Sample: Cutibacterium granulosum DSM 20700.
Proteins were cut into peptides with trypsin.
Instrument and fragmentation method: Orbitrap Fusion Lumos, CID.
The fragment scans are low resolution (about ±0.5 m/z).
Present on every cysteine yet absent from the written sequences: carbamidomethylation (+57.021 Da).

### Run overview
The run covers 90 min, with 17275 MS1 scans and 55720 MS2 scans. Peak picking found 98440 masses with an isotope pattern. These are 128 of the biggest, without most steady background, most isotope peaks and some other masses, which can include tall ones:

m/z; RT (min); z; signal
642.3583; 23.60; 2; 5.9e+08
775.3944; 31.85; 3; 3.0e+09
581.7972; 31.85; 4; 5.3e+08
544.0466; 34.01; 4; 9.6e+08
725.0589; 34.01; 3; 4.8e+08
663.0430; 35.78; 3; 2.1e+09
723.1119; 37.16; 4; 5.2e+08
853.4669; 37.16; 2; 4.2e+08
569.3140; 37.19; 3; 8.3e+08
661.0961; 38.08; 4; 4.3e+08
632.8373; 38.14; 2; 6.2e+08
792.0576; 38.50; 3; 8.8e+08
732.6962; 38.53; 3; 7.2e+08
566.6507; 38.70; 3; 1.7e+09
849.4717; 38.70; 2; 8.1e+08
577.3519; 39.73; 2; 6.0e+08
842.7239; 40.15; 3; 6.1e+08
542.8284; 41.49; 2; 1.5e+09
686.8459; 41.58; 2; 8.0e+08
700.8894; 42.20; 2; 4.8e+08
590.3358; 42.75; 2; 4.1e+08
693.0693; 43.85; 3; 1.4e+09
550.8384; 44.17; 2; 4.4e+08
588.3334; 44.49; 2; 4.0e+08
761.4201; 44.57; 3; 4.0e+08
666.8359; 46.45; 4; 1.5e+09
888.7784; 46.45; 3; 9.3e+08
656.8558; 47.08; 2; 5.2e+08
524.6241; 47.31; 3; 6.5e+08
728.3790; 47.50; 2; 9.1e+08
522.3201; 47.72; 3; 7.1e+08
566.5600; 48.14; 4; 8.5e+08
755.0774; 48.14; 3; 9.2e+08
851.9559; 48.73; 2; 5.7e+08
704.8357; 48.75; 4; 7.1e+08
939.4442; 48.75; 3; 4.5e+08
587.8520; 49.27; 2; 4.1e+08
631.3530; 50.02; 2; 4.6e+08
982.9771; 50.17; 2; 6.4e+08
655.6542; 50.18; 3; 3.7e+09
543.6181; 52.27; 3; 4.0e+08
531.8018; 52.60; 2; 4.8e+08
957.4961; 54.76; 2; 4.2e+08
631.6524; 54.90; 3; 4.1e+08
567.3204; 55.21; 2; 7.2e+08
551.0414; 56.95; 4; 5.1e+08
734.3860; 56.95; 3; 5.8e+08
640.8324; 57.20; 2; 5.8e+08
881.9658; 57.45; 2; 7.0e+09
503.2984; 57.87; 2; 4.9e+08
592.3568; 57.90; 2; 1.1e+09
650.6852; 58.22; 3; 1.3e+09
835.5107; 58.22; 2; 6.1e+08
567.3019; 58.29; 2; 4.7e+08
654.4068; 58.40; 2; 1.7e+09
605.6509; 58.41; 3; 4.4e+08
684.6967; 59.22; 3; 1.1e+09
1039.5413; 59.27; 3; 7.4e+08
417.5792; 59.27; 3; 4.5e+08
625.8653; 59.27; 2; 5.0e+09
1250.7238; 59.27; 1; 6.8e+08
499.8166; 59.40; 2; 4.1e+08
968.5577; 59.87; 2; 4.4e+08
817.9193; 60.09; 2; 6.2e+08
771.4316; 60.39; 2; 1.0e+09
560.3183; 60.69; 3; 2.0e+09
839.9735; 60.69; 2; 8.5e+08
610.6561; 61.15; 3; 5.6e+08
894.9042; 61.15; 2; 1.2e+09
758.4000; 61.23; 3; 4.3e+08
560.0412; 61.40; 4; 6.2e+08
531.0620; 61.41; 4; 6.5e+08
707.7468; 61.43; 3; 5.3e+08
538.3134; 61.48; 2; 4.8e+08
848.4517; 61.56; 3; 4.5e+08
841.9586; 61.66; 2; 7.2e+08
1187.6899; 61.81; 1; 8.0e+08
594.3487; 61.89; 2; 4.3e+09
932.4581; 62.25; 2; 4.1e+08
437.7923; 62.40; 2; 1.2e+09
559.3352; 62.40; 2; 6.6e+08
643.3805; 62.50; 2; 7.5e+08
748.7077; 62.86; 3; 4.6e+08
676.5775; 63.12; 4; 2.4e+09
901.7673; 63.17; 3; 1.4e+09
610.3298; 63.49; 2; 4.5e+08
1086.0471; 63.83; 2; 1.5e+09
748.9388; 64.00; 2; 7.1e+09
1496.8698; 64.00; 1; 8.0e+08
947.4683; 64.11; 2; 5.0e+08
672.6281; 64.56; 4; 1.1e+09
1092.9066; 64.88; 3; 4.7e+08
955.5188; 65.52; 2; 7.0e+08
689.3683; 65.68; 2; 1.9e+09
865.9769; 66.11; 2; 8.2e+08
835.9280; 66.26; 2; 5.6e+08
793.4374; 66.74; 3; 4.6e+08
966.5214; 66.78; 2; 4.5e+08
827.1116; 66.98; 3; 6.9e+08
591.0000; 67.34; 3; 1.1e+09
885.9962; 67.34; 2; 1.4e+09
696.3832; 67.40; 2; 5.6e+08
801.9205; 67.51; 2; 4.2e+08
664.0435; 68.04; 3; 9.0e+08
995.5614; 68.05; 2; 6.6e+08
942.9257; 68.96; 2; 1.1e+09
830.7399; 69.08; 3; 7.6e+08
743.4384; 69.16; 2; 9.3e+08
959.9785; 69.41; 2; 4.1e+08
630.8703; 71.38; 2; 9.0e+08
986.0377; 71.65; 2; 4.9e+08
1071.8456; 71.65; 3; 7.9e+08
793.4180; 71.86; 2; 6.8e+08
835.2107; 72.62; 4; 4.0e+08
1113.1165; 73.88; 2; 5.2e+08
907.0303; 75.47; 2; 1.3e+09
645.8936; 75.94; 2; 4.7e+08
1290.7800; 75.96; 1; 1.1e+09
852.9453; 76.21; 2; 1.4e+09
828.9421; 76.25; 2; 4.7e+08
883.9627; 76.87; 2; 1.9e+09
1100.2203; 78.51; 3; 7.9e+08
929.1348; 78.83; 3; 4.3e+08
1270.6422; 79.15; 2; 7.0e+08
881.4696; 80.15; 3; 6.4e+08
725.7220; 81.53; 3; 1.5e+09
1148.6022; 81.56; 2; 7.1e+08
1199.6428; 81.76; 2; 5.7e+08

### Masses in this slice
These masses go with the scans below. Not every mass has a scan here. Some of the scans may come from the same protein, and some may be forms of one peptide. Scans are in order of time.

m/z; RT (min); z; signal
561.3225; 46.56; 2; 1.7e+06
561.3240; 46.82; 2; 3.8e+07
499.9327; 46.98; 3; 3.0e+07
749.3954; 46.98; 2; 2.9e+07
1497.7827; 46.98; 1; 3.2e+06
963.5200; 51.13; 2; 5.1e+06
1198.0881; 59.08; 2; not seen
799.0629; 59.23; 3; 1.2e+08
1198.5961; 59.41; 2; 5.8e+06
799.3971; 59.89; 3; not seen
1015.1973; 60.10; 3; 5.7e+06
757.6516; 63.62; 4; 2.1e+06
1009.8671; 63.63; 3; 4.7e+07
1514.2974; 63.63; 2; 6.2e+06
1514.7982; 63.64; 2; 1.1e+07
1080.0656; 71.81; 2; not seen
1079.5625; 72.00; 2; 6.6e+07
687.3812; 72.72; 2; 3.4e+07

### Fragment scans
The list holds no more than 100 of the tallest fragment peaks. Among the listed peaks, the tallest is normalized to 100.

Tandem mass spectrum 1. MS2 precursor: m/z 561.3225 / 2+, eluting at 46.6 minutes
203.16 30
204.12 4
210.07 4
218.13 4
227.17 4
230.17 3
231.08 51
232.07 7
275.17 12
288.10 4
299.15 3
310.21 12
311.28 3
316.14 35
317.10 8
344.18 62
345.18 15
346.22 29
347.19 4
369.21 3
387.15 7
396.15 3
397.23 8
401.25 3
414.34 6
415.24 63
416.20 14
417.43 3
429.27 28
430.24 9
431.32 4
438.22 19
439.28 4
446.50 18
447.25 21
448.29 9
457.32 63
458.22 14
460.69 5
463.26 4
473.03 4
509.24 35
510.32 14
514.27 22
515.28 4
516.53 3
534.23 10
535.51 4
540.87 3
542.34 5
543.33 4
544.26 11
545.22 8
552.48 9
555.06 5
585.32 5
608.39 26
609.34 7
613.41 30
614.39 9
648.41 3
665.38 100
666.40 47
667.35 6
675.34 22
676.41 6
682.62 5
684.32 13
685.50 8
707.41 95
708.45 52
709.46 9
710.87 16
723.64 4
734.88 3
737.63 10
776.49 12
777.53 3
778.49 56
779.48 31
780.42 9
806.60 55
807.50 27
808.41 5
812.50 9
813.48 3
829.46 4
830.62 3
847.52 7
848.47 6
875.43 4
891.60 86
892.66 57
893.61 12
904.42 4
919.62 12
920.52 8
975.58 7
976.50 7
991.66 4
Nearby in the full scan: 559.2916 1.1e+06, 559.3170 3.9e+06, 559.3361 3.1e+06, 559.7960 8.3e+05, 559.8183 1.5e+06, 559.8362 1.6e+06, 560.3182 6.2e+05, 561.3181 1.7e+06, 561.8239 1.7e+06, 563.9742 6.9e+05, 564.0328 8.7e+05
Assigned peaks:
y6: 665.38
y8: 891.60
b4: 457.32
b3: 344.18
y8 13C: 892.66
y7: 778.49
b2: 231.08
y6 13C: 666.40
a3: 316.14
y4: 509.24
y7 13C: 779.48
a2: 203.16
b6: 613.41
a4: 429.27
y5: 608.39
b5: 514.27
y3: 438.22
y8²⁺: 446.50
b4 13C: 458.22
y4 13C: 510.32
b7: 684.32
y2: 310.21
p-H2O²⁺: 552.48
b6 13C: 614.39
b8: 812.50
b9: 975.58
y5 13C: 609.34
b5 13C: 515.28
y6-NH3: 648.41
b8 13C: 813.48
Proposed peptide: MVIIGVAQYK [near certain]

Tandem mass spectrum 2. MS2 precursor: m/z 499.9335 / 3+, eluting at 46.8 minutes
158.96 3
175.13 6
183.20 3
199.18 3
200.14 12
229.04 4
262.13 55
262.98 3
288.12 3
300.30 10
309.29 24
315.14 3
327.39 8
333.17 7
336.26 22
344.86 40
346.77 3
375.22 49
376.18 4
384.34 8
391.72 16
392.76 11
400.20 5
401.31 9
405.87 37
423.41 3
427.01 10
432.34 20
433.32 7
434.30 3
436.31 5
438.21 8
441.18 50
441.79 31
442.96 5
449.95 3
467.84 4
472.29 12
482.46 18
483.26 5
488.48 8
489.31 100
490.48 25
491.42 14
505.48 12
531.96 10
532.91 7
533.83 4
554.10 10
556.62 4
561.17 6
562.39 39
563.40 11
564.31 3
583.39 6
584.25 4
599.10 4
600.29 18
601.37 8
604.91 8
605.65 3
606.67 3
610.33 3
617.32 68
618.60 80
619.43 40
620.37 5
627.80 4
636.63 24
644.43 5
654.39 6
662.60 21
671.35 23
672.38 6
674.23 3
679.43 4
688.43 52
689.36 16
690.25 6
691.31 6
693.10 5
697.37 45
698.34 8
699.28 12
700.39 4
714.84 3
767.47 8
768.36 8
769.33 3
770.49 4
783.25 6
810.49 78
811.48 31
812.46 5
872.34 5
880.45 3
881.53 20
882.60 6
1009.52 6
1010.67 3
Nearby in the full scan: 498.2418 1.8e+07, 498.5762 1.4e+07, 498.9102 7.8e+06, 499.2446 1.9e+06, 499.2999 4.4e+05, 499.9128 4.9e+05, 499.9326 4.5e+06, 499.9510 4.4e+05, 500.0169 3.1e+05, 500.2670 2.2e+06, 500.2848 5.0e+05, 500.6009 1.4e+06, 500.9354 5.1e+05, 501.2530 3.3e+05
Assigned peaks:
y4: 489.31
y11²⁺: 618.60
b7: 810.49
y5: 617.32
y2: 262.13
y6: 688.43
b8²⁺: 441.18
y3: 375.22
b6: 697.37
y6²⁺: 344.86
b10²⁺: 562.39
b7²⁺: 405.87
b7 13C: 811.48
y4 13C: 490.48
y5²⁺: 309.29
y6-NH3: 671.35
b12²⁺: 662.60
b8-H2O²⁺: 432.34
b8: 881.53
y5-NH3: 600.29
y6 13C: 689.36
b9²⁺: 505.48
y4-NH3: 472.29
y7²⁺: 401.31
b6 13C: 698.34
y5-NH3 13C: 601.37
b8 13C: 882.60
y6-NH3 13C: 672.38
b9: 1009.52
y1: 175.13
b3: 400.20
y3 13C: 376.18
b9 13C: 1010.67
Proposed peptide: DFHPSLIAQNLSR [near certain]

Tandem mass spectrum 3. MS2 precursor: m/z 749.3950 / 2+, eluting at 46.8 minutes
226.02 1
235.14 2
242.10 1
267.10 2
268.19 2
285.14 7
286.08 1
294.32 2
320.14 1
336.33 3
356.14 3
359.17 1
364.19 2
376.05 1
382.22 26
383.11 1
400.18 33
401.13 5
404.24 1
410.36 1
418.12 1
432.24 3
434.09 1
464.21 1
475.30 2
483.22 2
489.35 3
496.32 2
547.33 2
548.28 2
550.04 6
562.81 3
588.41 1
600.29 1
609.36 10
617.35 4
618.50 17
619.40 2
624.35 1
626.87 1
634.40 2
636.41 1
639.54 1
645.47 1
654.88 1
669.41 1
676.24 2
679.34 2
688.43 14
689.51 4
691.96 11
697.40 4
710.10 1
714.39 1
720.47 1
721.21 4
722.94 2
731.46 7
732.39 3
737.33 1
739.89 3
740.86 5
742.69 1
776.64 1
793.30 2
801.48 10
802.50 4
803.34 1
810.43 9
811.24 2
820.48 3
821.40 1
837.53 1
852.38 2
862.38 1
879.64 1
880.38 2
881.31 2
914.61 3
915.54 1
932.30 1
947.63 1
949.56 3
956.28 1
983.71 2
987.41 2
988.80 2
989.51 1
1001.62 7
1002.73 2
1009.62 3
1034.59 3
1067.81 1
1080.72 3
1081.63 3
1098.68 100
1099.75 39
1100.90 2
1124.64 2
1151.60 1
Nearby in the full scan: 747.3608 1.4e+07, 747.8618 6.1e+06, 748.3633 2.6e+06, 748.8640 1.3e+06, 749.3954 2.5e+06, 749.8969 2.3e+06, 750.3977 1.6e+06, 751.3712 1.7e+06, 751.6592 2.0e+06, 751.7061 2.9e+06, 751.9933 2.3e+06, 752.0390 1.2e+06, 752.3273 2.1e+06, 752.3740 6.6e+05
The same neutral mass as scan 2, in a different charge state and at about the same time. Recurring here: that scan's b3, b6, b7, b9, y4, y5, y6 and y11²⁺.
Assigned peaks:
y10: 1098.68
y10 13C: 1099.75
b3: 400.18
b3-H2O: 382.22
y11²⁺: 618.50
y6: 688.43
y12²⁺: 691.96
y11-H2O²⁺: 609.36
y7: 801.48
b7: 810.43
y9: 1001.62
y10²⁺: 550.04
b3 13C: 401.13
y5: 617.35
b6: 697.40
y6 13C: 689.51
y7 13C: 802.50
y10-NH3: 1081.63
y4: 489.35
y10-H2O: 1080.72
b9: 1009.62
y8: 914.61
a2: 235.14
b6-H2O: 679.34
y9 13C: 1002.73
b7 13C: 811.24
y8 13C: 915.54
b3-H2O 13C: 383.11
Proposed peptide: DFHPSLIAQNLSR [near certain]

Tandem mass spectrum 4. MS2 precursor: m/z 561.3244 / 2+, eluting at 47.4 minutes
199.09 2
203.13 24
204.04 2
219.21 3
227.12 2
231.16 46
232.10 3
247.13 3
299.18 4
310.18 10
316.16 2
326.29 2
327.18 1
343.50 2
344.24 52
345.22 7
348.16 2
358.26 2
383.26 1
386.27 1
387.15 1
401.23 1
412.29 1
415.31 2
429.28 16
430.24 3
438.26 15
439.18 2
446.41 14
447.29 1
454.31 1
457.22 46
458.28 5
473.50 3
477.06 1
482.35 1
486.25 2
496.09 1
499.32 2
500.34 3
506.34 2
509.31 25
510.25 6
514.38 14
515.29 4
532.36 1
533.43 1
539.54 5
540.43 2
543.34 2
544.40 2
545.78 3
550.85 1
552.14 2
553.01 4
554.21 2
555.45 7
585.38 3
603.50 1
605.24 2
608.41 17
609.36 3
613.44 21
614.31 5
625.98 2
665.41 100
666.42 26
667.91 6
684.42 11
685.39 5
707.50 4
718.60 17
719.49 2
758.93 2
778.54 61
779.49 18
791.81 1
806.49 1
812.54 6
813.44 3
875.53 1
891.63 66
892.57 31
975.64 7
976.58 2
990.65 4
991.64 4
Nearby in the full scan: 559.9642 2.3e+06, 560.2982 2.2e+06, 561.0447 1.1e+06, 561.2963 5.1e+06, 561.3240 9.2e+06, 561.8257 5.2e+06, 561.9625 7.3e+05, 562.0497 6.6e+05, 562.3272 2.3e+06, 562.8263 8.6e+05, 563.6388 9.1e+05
Same precursor as scan 1. The peaks in common include that scan's y2, y3, y4, y5, y6, y7, y8 and y8²⁺.
Assigned peaks:
y6: 665.41
y8: 891.63
y7: 778.54
b3: 344.24
b4: 457.22
b2: 231.16
y8 13C: 892.57
y4: 509.31
a2: 203.13
b6: 613.44
y7 13C: 779.49
y5: 608.41
a4: 429.28
y3: 438.26
y8²⁺: 446.41
b5: 514.38
b7: 684.42
y2: 310.18
b9: 975.64
y4 13C: 510.25
b8: 812.54
b6 13C: 614.31
b4 13C: 458.28
b7 13C: 685.39
y9: 990.65
b5 13C: 515.29
y5 13C: 609.36
b8 13C: 813.44
a6: 585.38
b3-H2O: 326.29
b9 13C: 976.58
y3 13C: 439.18
Proposed peptide: MVIIGVAQYK [near certain]

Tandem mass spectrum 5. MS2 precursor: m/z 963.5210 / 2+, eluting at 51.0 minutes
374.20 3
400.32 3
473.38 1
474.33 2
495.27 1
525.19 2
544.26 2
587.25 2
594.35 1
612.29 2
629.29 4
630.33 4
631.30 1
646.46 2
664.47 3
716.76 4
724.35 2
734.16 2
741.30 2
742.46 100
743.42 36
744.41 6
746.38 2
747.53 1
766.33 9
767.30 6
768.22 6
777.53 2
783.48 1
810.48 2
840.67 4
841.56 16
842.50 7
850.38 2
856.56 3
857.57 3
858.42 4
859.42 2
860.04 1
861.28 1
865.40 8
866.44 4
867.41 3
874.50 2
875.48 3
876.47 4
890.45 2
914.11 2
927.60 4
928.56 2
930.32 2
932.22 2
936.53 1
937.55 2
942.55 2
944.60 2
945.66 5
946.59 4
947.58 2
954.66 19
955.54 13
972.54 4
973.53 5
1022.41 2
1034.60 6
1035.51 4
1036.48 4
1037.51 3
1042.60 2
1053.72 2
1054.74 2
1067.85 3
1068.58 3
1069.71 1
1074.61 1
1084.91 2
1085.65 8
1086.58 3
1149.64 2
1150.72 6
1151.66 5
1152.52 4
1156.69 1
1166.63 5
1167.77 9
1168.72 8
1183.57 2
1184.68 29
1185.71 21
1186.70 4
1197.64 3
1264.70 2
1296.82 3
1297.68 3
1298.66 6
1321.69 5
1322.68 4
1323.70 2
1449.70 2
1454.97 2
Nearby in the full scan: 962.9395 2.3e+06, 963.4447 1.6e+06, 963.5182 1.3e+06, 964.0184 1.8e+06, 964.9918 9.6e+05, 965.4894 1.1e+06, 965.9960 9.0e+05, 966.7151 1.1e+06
Assigned peaks:
y8: 742.46
y8 13C: 743.42
b12: 1184.68
b12 13C: 1185.71
y10: 954.66
y9: 841.56
y12: 1167.77
b11: 1085.65
y12 13C: 1168.72
y9 13C: 842.50
y12-NH3: 1150.72
b12-H2O: 1166.63
y12-NH3 13C: 1151.66
b7: 630.33
b10: 972.54
b9-NH3: 856.56
y4: 374.20
b11 13C: 1086.58
y13 13C: 1297.68
y13: 1296.82
b11-NH3: 1068.58
y10-NH3: 937.55
y11: 1053.72
y11 13C: 1054.74
b11-NH3 13C: 1069.71
b7 13C: 631.30
Proposed peptide: LVSGSADENVLVPTAVGAAR [near certain]

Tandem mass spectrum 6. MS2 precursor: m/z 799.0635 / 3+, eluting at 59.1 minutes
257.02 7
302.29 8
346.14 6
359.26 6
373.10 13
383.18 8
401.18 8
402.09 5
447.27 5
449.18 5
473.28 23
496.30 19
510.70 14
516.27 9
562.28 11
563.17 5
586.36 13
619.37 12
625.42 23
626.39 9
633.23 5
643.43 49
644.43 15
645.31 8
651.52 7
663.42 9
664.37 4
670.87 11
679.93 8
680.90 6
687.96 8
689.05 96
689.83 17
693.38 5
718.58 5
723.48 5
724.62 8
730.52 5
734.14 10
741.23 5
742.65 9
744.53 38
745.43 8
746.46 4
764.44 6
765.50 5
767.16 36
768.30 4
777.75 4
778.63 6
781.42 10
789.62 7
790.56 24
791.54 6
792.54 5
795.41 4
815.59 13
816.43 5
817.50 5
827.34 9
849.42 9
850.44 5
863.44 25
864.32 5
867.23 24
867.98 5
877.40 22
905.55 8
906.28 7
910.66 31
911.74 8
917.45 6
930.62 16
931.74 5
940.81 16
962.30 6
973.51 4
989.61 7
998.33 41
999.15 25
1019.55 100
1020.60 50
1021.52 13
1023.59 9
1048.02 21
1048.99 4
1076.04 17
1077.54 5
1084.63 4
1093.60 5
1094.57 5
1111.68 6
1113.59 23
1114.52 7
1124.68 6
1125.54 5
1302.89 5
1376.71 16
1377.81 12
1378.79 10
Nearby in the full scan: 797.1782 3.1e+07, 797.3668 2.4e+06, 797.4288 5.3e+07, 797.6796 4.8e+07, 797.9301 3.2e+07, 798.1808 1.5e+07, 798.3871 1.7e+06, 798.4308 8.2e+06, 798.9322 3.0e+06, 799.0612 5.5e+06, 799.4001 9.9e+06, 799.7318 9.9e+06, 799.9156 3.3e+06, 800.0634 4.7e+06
Assigned peaks:
b9: 1019.55
y13²⁺: 689.05
b9 13C: 1020.60
y6: 643.43
y18²⁺: 998.33
y7: 744.53
y14²⁺: 767.16
b8: 863.44
y16²⁺: 867.23
y4: 473.28
y6-H2O: 625.42
b16²⁺: 877.40
y13: 1376.71
y17²⁺: 940.81
y9: 930.62
y6 13C: 644.43
y5: 586.36
y8: 815.59
y13 13C: 1377.81
b5: 516.27
b6: 663.42
y20³⁺: 742.65
b4: 401.18
b17²⁺: 905.55
y7 13C: 745.43
b3: 302.29
a7: 764.44
y3: 359.26
b8 13C: 864.32
y9 13C: 931.74
y10: 1093.60
y8 13C: 816.43
b6 13C: 664.37
Proposed peptide: AVMVDFEARPGEYDATGLNLAR [near certain]

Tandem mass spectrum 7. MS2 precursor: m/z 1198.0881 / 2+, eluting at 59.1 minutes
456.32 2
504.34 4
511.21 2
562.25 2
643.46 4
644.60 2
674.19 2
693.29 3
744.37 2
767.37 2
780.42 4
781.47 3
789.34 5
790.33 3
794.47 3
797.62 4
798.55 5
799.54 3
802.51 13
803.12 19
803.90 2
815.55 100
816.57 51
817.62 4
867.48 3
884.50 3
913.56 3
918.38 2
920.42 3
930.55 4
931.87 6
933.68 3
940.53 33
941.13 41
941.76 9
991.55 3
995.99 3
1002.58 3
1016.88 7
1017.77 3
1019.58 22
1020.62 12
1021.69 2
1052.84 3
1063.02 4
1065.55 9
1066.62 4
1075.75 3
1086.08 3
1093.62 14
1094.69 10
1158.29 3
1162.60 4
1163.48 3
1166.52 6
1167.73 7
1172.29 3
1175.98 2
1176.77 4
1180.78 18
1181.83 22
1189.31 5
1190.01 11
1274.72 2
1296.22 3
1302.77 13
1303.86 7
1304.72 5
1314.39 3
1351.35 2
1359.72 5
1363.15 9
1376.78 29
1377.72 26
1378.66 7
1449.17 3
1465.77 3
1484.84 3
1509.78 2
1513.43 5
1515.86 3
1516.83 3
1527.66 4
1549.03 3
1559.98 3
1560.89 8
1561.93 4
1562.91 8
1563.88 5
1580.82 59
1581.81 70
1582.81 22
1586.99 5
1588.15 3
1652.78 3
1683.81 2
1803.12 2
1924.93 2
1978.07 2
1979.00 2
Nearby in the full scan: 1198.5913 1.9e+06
Same neutral mass as scan 6, at another charge and at about the same time. Shared peaks include scan 6's b9, y6, y7, y8, y9, y10, y13 and y17²⁺.
Assigned peaks:
y8: 815.55
b14 13C: 1581.81
b14: 1580.82
y8 13C: 816.57
y17²⁺: 940.53
y13: 1376.78
y13 13C: 1377.72
b9: 1019.58
y10: 1093.62
y15²⁺: 802.51
b12: 1302.77
b9 13C: 1020.62
p-NH3²⁺: 1190.01
y10 13C: 1094.69
b12 13C: 1303.86
p-H2O²⁺: 1189.31
y8-NH3: 798.55
y13-NH3: 1359.72
y9: 930.55
y8-H2O: 797.62
y21²⁺: 1162.60
y6: 643.46
y9-NH3: 913.56
b13: 1465.77
a9: 991.55
b9-NH3: 1002.58
y14-NH3 13C: 1516.83
y14-NH3: 1515.86
y8-NH3 13C: 799.54
a12: 1274.72
y18-NH3: 1978.07
y18-NH3 13C: 1979.00
y4-NH3: 456.32
y7: 744.37
Proposed peptide: AVMVDFEARPGEYDATGLNLAR [near certain]

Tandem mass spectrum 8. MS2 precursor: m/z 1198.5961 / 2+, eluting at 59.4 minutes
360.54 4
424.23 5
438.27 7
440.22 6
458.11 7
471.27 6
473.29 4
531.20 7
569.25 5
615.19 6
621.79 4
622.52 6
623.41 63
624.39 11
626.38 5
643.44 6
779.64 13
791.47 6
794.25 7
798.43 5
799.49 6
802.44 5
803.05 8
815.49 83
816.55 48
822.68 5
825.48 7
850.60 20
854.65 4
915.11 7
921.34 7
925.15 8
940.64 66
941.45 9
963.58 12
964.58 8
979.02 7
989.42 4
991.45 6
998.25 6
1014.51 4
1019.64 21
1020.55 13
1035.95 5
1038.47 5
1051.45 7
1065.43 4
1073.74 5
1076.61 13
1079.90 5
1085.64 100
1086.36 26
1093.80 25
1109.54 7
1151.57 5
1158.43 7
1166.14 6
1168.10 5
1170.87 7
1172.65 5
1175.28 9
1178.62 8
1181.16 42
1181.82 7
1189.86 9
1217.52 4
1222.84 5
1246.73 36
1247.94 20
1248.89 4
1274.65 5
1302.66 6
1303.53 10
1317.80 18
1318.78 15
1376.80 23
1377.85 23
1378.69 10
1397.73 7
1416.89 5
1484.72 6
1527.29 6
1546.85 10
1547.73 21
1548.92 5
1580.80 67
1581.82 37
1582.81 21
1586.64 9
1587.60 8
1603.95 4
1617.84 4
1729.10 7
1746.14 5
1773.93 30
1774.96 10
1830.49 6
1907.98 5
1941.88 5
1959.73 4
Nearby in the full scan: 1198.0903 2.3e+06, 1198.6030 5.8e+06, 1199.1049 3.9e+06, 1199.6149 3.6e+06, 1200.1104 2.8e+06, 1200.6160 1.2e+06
Assigned peaks:
y8: 815.49
b14: 1580.80
y17²⁺: 940.64
y8 13C: 816.55
b14 13C: 1581.82
y10: 1093.80
y13: 1376.80
y13 13C: 1377.85
b9: 1019.64
b9 13C: 1020.55
y10-NH3: 1076.61
b12: 1302.66
y18²⁺: 998.25
y6: 643.44
y6-NH3: 626.38
y11: 1222.84
y15: 1603.95
y4: 473.29
Proposed peptide: AVMVDFEARPGEYDATGLNLAR with an M+1 precursor [very likely]

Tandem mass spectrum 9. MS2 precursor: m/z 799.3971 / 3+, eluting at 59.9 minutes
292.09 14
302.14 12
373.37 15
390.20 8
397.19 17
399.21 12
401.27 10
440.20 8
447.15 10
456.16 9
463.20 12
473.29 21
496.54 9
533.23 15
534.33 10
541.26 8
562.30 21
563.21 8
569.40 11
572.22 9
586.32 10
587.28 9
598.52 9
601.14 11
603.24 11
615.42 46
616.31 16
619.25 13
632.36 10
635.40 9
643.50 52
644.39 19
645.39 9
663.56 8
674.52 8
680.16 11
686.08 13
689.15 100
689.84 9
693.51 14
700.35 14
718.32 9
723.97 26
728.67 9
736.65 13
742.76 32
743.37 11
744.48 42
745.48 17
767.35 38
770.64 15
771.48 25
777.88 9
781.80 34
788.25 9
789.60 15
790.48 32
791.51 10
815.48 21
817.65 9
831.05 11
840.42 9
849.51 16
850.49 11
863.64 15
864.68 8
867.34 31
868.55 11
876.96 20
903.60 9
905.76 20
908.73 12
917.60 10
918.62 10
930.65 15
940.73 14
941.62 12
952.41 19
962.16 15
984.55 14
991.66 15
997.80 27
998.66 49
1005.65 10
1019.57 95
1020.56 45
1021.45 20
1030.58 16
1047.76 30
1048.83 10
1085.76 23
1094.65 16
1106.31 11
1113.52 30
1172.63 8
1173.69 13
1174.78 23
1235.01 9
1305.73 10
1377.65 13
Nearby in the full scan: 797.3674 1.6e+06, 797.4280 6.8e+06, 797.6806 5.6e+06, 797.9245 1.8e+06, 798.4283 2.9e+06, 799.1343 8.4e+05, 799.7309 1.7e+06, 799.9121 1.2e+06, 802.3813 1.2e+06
Assigned peaks:
y13²⁺: 689.15
b9: 1019.57
y6: 643.50
b9 13C: 1020.56
y7: 744.48
y14²⁺: 767.35
b14-H2O²⁺: 781.80
y20³⁺: 742.76
y16²⁺: 867.34
y20²⁺: 1113.52
y19²⁺: 1047.76
y4: 473.29
y8: 815.48
b16²⁺: 876.96
y6 13C: 644.39
y7 13C: 745.48
b18²⁺: 962.16
y9: 930.65
y17²⁺: 940.73
b11: 1173.69
b3: 302.14
y5-NH3: 569.40
b4: 401.27
y5: 586.32
a6: 635.40
Proposed peptide: AVMVDFEARPGEYDATGLNLAR with an M+1 precursor [near certain]

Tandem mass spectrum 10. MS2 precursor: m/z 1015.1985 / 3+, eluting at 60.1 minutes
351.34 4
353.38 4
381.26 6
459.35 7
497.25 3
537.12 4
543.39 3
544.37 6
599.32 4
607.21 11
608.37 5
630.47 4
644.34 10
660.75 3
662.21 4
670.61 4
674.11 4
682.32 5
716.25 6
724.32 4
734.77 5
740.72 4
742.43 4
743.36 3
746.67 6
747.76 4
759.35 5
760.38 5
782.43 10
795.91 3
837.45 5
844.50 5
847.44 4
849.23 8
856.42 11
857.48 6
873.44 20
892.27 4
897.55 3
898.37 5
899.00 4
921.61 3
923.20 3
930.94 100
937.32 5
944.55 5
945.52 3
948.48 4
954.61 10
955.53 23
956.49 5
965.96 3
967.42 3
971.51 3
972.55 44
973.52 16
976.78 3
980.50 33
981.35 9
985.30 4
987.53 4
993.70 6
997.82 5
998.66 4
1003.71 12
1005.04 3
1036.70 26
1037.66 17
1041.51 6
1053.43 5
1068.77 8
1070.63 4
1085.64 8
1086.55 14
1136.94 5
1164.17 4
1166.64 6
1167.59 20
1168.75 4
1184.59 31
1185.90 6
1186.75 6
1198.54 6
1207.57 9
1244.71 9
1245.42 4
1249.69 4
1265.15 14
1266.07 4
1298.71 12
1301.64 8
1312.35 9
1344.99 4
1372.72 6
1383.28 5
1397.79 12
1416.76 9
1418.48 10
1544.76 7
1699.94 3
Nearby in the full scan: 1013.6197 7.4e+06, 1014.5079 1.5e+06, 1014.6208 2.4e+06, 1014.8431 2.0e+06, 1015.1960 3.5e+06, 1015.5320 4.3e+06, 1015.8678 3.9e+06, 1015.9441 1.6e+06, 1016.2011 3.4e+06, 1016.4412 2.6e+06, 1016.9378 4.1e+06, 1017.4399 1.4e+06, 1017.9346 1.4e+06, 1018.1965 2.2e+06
Relative to scan 5, this peptide measures about 1117.55 Da heavier. Shared peaks include that scan's b7, b10, b11 and b12.
Assigned peaks:
y18²⁺: 930.94
b10: 972.55
y19²⁺: 980.50
b12: 1184.59
y20²⁺: 1036.70
b10-NH3: 955.53
b12-NH3: 1167.59
b9: 873.44
b10 13C: 973.52
y21²⁺: 1086.55
y24²⁺: 1265.15
y5: 607.21
b9-NH3: 856.42
b20²⁺: 954.61
y23²⁺: 1207.57
b11: 1085.64
y3: 381.26
y27²⁺: 1372.72
b12-H2O: 1166.64
b9-NH3 13C: 857.48
b8: 759.35
b10-NH3 13C: 956.49
y5 13C: 608.37
b12-NH3 13C: 1168.75
b7: 630.47
b6-H2O: 497.25
y15²⁺: 795.91
Proposed peptide: LVSGSADENVLVPTAVGAARPTAFIPESM[Oxidation]K [near certain]

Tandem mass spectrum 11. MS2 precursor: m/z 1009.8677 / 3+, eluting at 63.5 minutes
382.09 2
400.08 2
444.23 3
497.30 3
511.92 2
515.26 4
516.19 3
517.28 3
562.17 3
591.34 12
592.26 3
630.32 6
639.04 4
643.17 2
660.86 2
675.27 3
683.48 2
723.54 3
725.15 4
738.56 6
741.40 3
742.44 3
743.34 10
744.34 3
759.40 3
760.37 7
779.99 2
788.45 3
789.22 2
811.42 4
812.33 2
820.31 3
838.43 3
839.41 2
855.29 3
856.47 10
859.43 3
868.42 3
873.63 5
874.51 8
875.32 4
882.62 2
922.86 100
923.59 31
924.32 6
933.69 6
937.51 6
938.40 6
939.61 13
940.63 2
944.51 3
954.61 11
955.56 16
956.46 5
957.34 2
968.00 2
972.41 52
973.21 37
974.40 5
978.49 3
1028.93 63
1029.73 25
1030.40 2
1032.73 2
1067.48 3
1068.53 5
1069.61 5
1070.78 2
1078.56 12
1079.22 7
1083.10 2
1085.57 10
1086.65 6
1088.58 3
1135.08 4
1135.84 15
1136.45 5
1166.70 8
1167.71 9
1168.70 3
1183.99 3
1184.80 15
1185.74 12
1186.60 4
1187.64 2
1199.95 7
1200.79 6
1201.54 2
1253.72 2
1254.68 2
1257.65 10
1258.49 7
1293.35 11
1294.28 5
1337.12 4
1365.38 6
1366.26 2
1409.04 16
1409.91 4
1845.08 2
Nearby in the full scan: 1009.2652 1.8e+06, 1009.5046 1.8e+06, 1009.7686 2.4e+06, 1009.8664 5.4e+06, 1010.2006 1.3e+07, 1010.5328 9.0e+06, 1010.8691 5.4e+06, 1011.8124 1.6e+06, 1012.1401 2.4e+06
Compared with scan 10, the neutral mass is about 15.99 Da lighter. The peaks in common include scan 10's b7, b8, b11 and b12. Moved by the same mass, divided by the ion's charge: scan 10's y5 to 591.34, y18²⁺ to 922.86, y20²⁺ to 1028.93, y21²⁺ to 1078.56, y24²⁺ to 1257.65.
Assigned peaks:
y18²⁺: 922.86
y20²⁺: 1028.93
b10-NH3: 955.56
b12: 1184.80
y28³⁺: 939.61
y5: 591.34
y21²⁺: 1078.56
b12 13C: 1185.74
b20²⁺ or b10-H2O: 954.61
b9-NH3 or y25-H2O³⁺: 856.47
y24²⁺: 1257.65
b11: 1085.57
b12-NH3: 1167.71
b12-H2O: 1166.70
b11 13C: 1086.65
b7: 630.32
b11-NH3: 1068.53
b10-NH3 13C: 956.46
b6: 515.26
b8: 759.40
b8-H2O: 741.40
b6-H2O: 497.30
b12-NH3 13C: 1168.70
y5 13C: 592.26
b5: 444.23
Proposed peptide: LVSGSADENVLVPTAVGAARPTAFIPESMK [near certain]

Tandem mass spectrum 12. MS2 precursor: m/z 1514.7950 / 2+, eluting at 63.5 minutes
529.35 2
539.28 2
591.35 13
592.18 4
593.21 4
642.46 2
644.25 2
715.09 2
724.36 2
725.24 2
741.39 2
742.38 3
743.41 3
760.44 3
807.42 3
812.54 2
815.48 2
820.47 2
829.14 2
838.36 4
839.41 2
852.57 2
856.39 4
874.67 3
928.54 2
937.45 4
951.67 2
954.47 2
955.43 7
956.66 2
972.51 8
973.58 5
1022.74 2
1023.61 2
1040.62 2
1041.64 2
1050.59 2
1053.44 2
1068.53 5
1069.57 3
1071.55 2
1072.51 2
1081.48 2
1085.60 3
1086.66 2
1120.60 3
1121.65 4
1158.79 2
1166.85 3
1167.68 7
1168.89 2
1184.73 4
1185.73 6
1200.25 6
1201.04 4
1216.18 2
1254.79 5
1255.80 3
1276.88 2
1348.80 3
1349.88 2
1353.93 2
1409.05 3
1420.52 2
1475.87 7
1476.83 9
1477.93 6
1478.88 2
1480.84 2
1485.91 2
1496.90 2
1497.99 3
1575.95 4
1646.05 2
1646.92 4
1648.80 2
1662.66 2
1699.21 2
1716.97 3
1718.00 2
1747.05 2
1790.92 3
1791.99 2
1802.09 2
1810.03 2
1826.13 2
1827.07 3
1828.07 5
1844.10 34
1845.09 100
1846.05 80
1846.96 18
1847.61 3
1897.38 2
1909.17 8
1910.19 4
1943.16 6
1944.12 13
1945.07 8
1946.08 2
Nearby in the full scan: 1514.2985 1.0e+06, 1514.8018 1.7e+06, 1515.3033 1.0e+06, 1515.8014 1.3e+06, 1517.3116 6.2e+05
Assigned peaks: -
Proposed peptide: none found

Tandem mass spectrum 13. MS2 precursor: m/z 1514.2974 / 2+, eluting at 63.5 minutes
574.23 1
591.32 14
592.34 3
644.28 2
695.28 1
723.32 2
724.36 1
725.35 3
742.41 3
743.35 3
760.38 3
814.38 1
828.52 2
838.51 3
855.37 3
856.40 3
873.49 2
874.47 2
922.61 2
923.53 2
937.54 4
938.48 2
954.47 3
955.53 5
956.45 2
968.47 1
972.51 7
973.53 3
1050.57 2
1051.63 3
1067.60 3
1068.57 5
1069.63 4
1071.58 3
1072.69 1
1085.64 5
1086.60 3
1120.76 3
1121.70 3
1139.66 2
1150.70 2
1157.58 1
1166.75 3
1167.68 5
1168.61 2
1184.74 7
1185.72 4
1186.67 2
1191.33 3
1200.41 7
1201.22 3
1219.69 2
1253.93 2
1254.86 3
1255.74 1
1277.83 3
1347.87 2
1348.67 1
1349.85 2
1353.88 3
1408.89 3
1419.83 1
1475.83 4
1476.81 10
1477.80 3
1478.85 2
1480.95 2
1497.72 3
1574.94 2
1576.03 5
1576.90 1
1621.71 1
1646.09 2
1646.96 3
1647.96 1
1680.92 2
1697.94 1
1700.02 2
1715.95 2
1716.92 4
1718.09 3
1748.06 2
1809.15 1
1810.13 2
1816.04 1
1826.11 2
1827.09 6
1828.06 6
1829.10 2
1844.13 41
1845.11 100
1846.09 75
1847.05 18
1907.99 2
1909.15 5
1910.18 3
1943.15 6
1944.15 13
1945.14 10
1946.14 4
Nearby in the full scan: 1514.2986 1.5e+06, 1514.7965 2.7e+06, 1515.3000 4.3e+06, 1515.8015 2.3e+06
The same neutral mass as scan 11, at another charge and at about the same time. Recurring here: scan 11's b11, b12 and y5.
Assigned peaks:
y18: 1844.13
y5: 591.32
b10: 972.51
b12: 1184.74
y18-NH3 13C: 1828.06
y18-NH3: 1827.09
y19: 1943.15
b11-NH3: 1068.57
b11: 1085.64
b12-NH3: 1167.68
b10-NH3: 955.53
b12 13C: 1185.72
b11-NH3 13C: 1069.63
y14: 1475.83
b9-NH3: 856.40
b10 13C: 973.53
b10-H2O: 954.47
y10: 1120.76
b11-H2O: 1067.60
b12-H2O: 1166.75
y5 13C: 592.34
b11 13C: 1086.60
b10-NH3 13C: 956.45
y12: 1347.87
b12-NH3 13C: 1168.61
b18: 1680.92
y12 13C: 1348.67
Proposed peptide: LVSGSADENVLVPTAVGAARPTAFIPESMK [very likely]

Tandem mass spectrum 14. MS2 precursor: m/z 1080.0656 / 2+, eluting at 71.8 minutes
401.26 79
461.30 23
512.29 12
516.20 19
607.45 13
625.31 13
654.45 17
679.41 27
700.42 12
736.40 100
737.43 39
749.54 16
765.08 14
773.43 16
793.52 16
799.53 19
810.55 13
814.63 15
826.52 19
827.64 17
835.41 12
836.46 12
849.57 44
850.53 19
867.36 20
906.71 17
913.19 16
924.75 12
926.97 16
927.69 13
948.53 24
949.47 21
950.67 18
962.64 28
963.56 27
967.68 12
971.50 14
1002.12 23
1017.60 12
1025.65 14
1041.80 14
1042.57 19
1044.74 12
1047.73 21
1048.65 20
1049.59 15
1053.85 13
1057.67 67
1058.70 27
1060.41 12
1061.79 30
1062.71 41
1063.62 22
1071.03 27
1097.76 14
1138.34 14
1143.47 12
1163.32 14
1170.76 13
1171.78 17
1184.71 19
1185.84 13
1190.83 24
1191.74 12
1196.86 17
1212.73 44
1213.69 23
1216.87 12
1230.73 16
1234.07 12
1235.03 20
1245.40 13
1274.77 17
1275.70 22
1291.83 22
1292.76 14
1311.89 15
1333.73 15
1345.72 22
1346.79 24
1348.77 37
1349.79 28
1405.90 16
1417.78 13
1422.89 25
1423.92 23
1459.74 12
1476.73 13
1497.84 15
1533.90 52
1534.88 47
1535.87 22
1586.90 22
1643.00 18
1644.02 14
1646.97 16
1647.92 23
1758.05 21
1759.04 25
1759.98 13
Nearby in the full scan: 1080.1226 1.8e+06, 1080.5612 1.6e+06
Assigned peaks:
y6: 736.40
y3: 401.26
y14: 1533.90
y14 13C: 1534.88
y7: 849.57
y6 13C: 737.43
y12: 1348.77
y8: 962.64
y12 13C: 1349.79
y5: 679.41
b15: 1422.89
b18 13C: 1759.04
y10: 1190.83
b15 13C: 1423.92
y11 or b14-H2O: 1291.83
b18: 1758.05
y4: 516.20
b17: 1643.00
y11-NH3: 1274.77
b13: 1196.86
a8: 654.45
b9-NH3: 793.52
b15-NH3: 1405.90
y15: 1646.97
b17 13C: 1644.02
b9: 810.55
y13: 1476.73
b7-H2O: 607.45
y10 13C: 1191.74
b6: 512.29
Proposed peptide: GVGGLQLGQGTIDLLGYDPER with an M+1 precursor [near certain]

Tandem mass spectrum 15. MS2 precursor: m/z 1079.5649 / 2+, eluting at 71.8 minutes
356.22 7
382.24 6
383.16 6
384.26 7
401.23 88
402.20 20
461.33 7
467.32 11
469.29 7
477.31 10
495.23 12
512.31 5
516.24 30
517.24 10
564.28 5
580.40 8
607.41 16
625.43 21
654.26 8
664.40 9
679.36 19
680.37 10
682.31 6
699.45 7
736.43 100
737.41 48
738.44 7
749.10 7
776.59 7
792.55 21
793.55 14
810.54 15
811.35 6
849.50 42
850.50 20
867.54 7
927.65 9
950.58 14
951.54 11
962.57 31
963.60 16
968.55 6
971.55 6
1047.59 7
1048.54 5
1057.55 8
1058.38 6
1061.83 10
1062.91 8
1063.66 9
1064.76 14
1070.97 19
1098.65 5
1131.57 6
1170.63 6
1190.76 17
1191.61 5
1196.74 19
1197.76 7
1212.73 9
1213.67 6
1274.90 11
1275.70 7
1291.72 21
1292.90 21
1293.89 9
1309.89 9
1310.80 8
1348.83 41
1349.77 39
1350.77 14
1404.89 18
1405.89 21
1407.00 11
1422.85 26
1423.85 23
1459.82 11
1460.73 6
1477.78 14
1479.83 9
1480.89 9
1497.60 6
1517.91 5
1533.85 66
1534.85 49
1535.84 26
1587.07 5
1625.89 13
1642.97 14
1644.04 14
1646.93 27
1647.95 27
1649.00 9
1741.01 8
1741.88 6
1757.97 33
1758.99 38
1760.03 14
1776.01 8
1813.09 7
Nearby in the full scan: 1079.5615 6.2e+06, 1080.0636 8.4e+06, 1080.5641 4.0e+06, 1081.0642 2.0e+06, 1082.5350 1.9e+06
Assigned peaks:
y6: 736.43
y3: 401.23
y14: 1533.85
y14 13C: 1534.85
y6 13C: 737.41
y7: 849.50
y12: 1348.83
y12 13C: 1349.77
b18 13C: 1758.99
b18: 1757.97
y8: 962.57
y4: 516.24
y15: 1646.93
y15 13C: 1647.95
b15: 1422.85
b15 13C: 1423.85
b7: 625.43
b15-NH3: 1405.89
b9-H2O: 792.55
y11: 1291.72
y3 13C: 402.20
b13: 1196.74
p-H2O²⁺: 1070.97
y5: 679.36
b15-H2O: 1404.89
y10: 1190.76
b7-H2O: 607.41
y8 13C: 963.60
b9: 810.54
b17 13C: 1644.04
b11-H2O: 950.58
b17: 1642.97
b17-NH3: 1625.89
b6-NH3: 495.23
y13-NH3: 1459.82
b15-NH3 13C: 1407.00
y4 13C: 517.24
y5 13C: 680.37
b12-H2O: 1063.66
b14: 1309.89
b16 13C: 1480.89
b16: 1479.83
b8-H2O: 664.40
b14 13C: 1310.80
b18-NH3: 1741.01
b13 13C: 1197.76
a5: 356.22
b10: 867.54
y13-NH3 13C: 1460.73
b9 13C: 811.35
b18-NH3 13C: 1741.88
b11: 968.55
y10 13C: 1191.61
b6: 512.31
Proposed peptide: GVGGLQLGQGTIDLLGYDPER [near certain]

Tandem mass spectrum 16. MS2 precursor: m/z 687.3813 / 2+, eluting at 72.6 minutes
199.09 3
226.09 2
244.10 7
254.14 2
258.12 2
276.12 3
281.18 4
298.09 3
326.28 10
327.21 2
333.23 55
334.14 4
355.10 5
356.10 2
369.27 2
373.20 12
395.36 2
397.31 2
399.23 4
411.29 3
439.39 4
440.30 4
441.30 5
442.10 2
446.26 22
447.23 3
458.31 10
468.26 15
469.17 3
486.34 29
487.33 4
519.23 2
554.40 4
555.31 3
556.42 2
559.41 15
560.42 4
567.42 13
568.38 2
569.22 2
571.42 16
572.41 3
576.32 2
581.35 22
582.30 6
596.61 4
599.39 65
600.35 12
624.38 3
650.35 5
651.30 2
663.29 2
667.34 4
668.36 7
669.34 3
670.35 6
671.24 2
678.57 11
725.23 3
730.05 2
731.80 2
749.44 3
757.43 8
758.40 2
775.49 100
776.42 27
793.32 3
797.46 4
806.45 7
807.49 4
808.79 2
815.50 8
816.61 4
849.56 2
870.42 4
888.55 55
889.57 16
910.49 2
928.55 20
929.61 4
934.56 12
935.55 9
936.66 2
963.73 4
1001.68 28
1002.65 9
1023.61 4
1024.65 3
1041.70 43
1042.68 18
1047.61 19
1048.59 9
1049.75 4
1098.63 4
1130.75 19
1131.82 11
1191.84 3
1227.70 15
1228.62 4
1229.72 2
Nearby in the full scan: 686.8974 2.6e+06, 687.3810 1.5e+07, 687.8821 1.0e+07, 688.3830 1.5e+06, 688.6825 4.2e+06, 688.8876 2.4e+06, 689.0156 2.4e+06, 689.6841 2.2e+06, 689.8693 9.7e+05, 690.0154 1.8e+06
Assigned peaks:
y7: 775.49
b6: 599.39
y8: 888.55
y3: 333.23
b10: 1041.70
b5: 486.34
y9: 1001.68
y7 13C: 776.42
b6-H2O: 581.35
y4: 446.26
b9: 928.55
y10: 1130.75
b10 13C: 1042.68
y8 13C: 889.57
a6: 571.42
b12: 1227.70
b5-H2O: 468.26
y5: 559.41
b6 13C: 600.35
b4: 373.20
y10 13C: 1131.82
p-H2O²⁺: 678.57
a5: 458.31
y9 13C: 1002.65
b8: 815.50
y7-H2O: 757.43
b3: 244.10
b7-H2O: 668.36
y6-H2O: 670.35
b6-H2O 13C: 582.30
b8 13C: 816.61
b8-H2O: 797.46
y5 13C: 560.42
b10-H2O: 1023.61
b9 13C: 929.61
b5 13C: 487.33
b11: 1098.63
b12 13C: 1228.62
b5-H2O 13C: 469.17
b10-H2O 13C: 1024.65
b7-H2O 13C: 669.34
y2: 276.12
y4 13C: 447.23
b9-H2O: 910.49
y6-H2O 13C: 671.24
Proposed peptide: SGVELLSEILGEK [near certain]

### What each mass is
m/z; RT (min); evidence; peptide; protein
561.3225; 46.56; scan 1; MVIIGVAQYK; Glycerol-3-phosphate dehydrogenase (A0A9X5LUL8)
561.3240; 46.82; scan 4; MVIIGVAQYK; Glycerol-3-phosphate dehydrogenase (A0A9X5LUL8)
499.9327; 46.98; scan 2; DFHPSLIAQNLSR; Glycerol-3-phosphate dehydrogenase (A0A9X5LUL8)
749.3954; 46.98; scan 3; DFHPSLIAQNLSR; Glycerol-3-phosphate dehydrogenase (A0A9X5LUL8)
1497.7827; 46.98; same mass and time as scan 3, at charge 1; DFHPSLIAQNLSR; Glycerol-3-phosphate dehydrogenase (A0A9X5LUL8)
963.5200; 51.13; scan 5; LVSGSADENVLVPTAVGAAR; Glycerol-3-phosphate dehydrogenase (A0A9X5LUL8)
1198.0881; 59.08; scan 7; AVMVDFEARPGEYDATGLNLAR; Glycerol-3-phosphate dehydrogenase (A0A9X5LUL8)
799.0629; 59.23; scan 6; AVMVDFEARPGEYDATGLNLAR; Glycerol-3-phosphate dehydrogenase (A0A9X5LUL8)
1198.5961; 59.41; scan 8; AVMVDFEARPGEYDATGLNLAR with an M+1 precursor; Glycerol-3-phosphate dehydrogenase (A0A9X5LUL8)
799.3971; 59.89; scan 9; AVMVDFEARPGEYDATGLNLAR with an M+1 precursor; Glycerol-3-phosphate dehydrogenase (A0A9X5LUL8)
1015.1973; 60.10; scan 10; LVSGSADENVLVPTAVGAARPTAFIPESM[Oxidation]K; Glycerol-3-phosphate dehydrogenase (A0A9X5LUL8)
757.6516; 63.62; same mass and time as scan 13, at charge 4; LVSGSADENVLVPTAVGAARPTAFIPESMK; Glycerol-3-phosphate dehydrogenase (A0A9X5LUL8)
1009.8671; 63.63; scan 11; LVSGSADENVLVPTAVGAARPTAFIPESMK; Glycerol-3-phosphate dehydrogenase (A0A9X5LUL8)
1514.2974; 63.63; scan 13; LVSGSADENVLVPTAVGAARPTAFIPESMK; Glycerol-3-phosphate dehydrogenase (A0A9X5LUL8)
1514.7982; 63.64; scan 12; unlabelled; -
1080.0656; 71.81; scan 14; GVGGLQLGQGTIDLLGYDPER with an M+1 precursor; Glycerol-3-phosphate dehydrogenase (A0A9X5LUL8)
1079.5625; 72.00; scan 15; GVGGLQLGQGTIDLLGYDPER; Glycerol-3-phosphate dehydrogenase (A0A9X5LUL8)
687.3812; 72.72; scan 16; SGVELLSEILGEK; Glycerol-3-phosphate dehydrogenase (A0A9X5LUL8)

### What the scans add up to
- Scans 1, 2, 3, 4, 5, 6, 7, 8, 9, 10, 11, 13, 14, 15 and 16: 7 peptides of Glycerol-3-phosphate dehydrogenase (L860_07085, A0A9X5LUL8). These scans cover residues 49-69, 99-141, 151-173 and 186-207 of its 445 residues.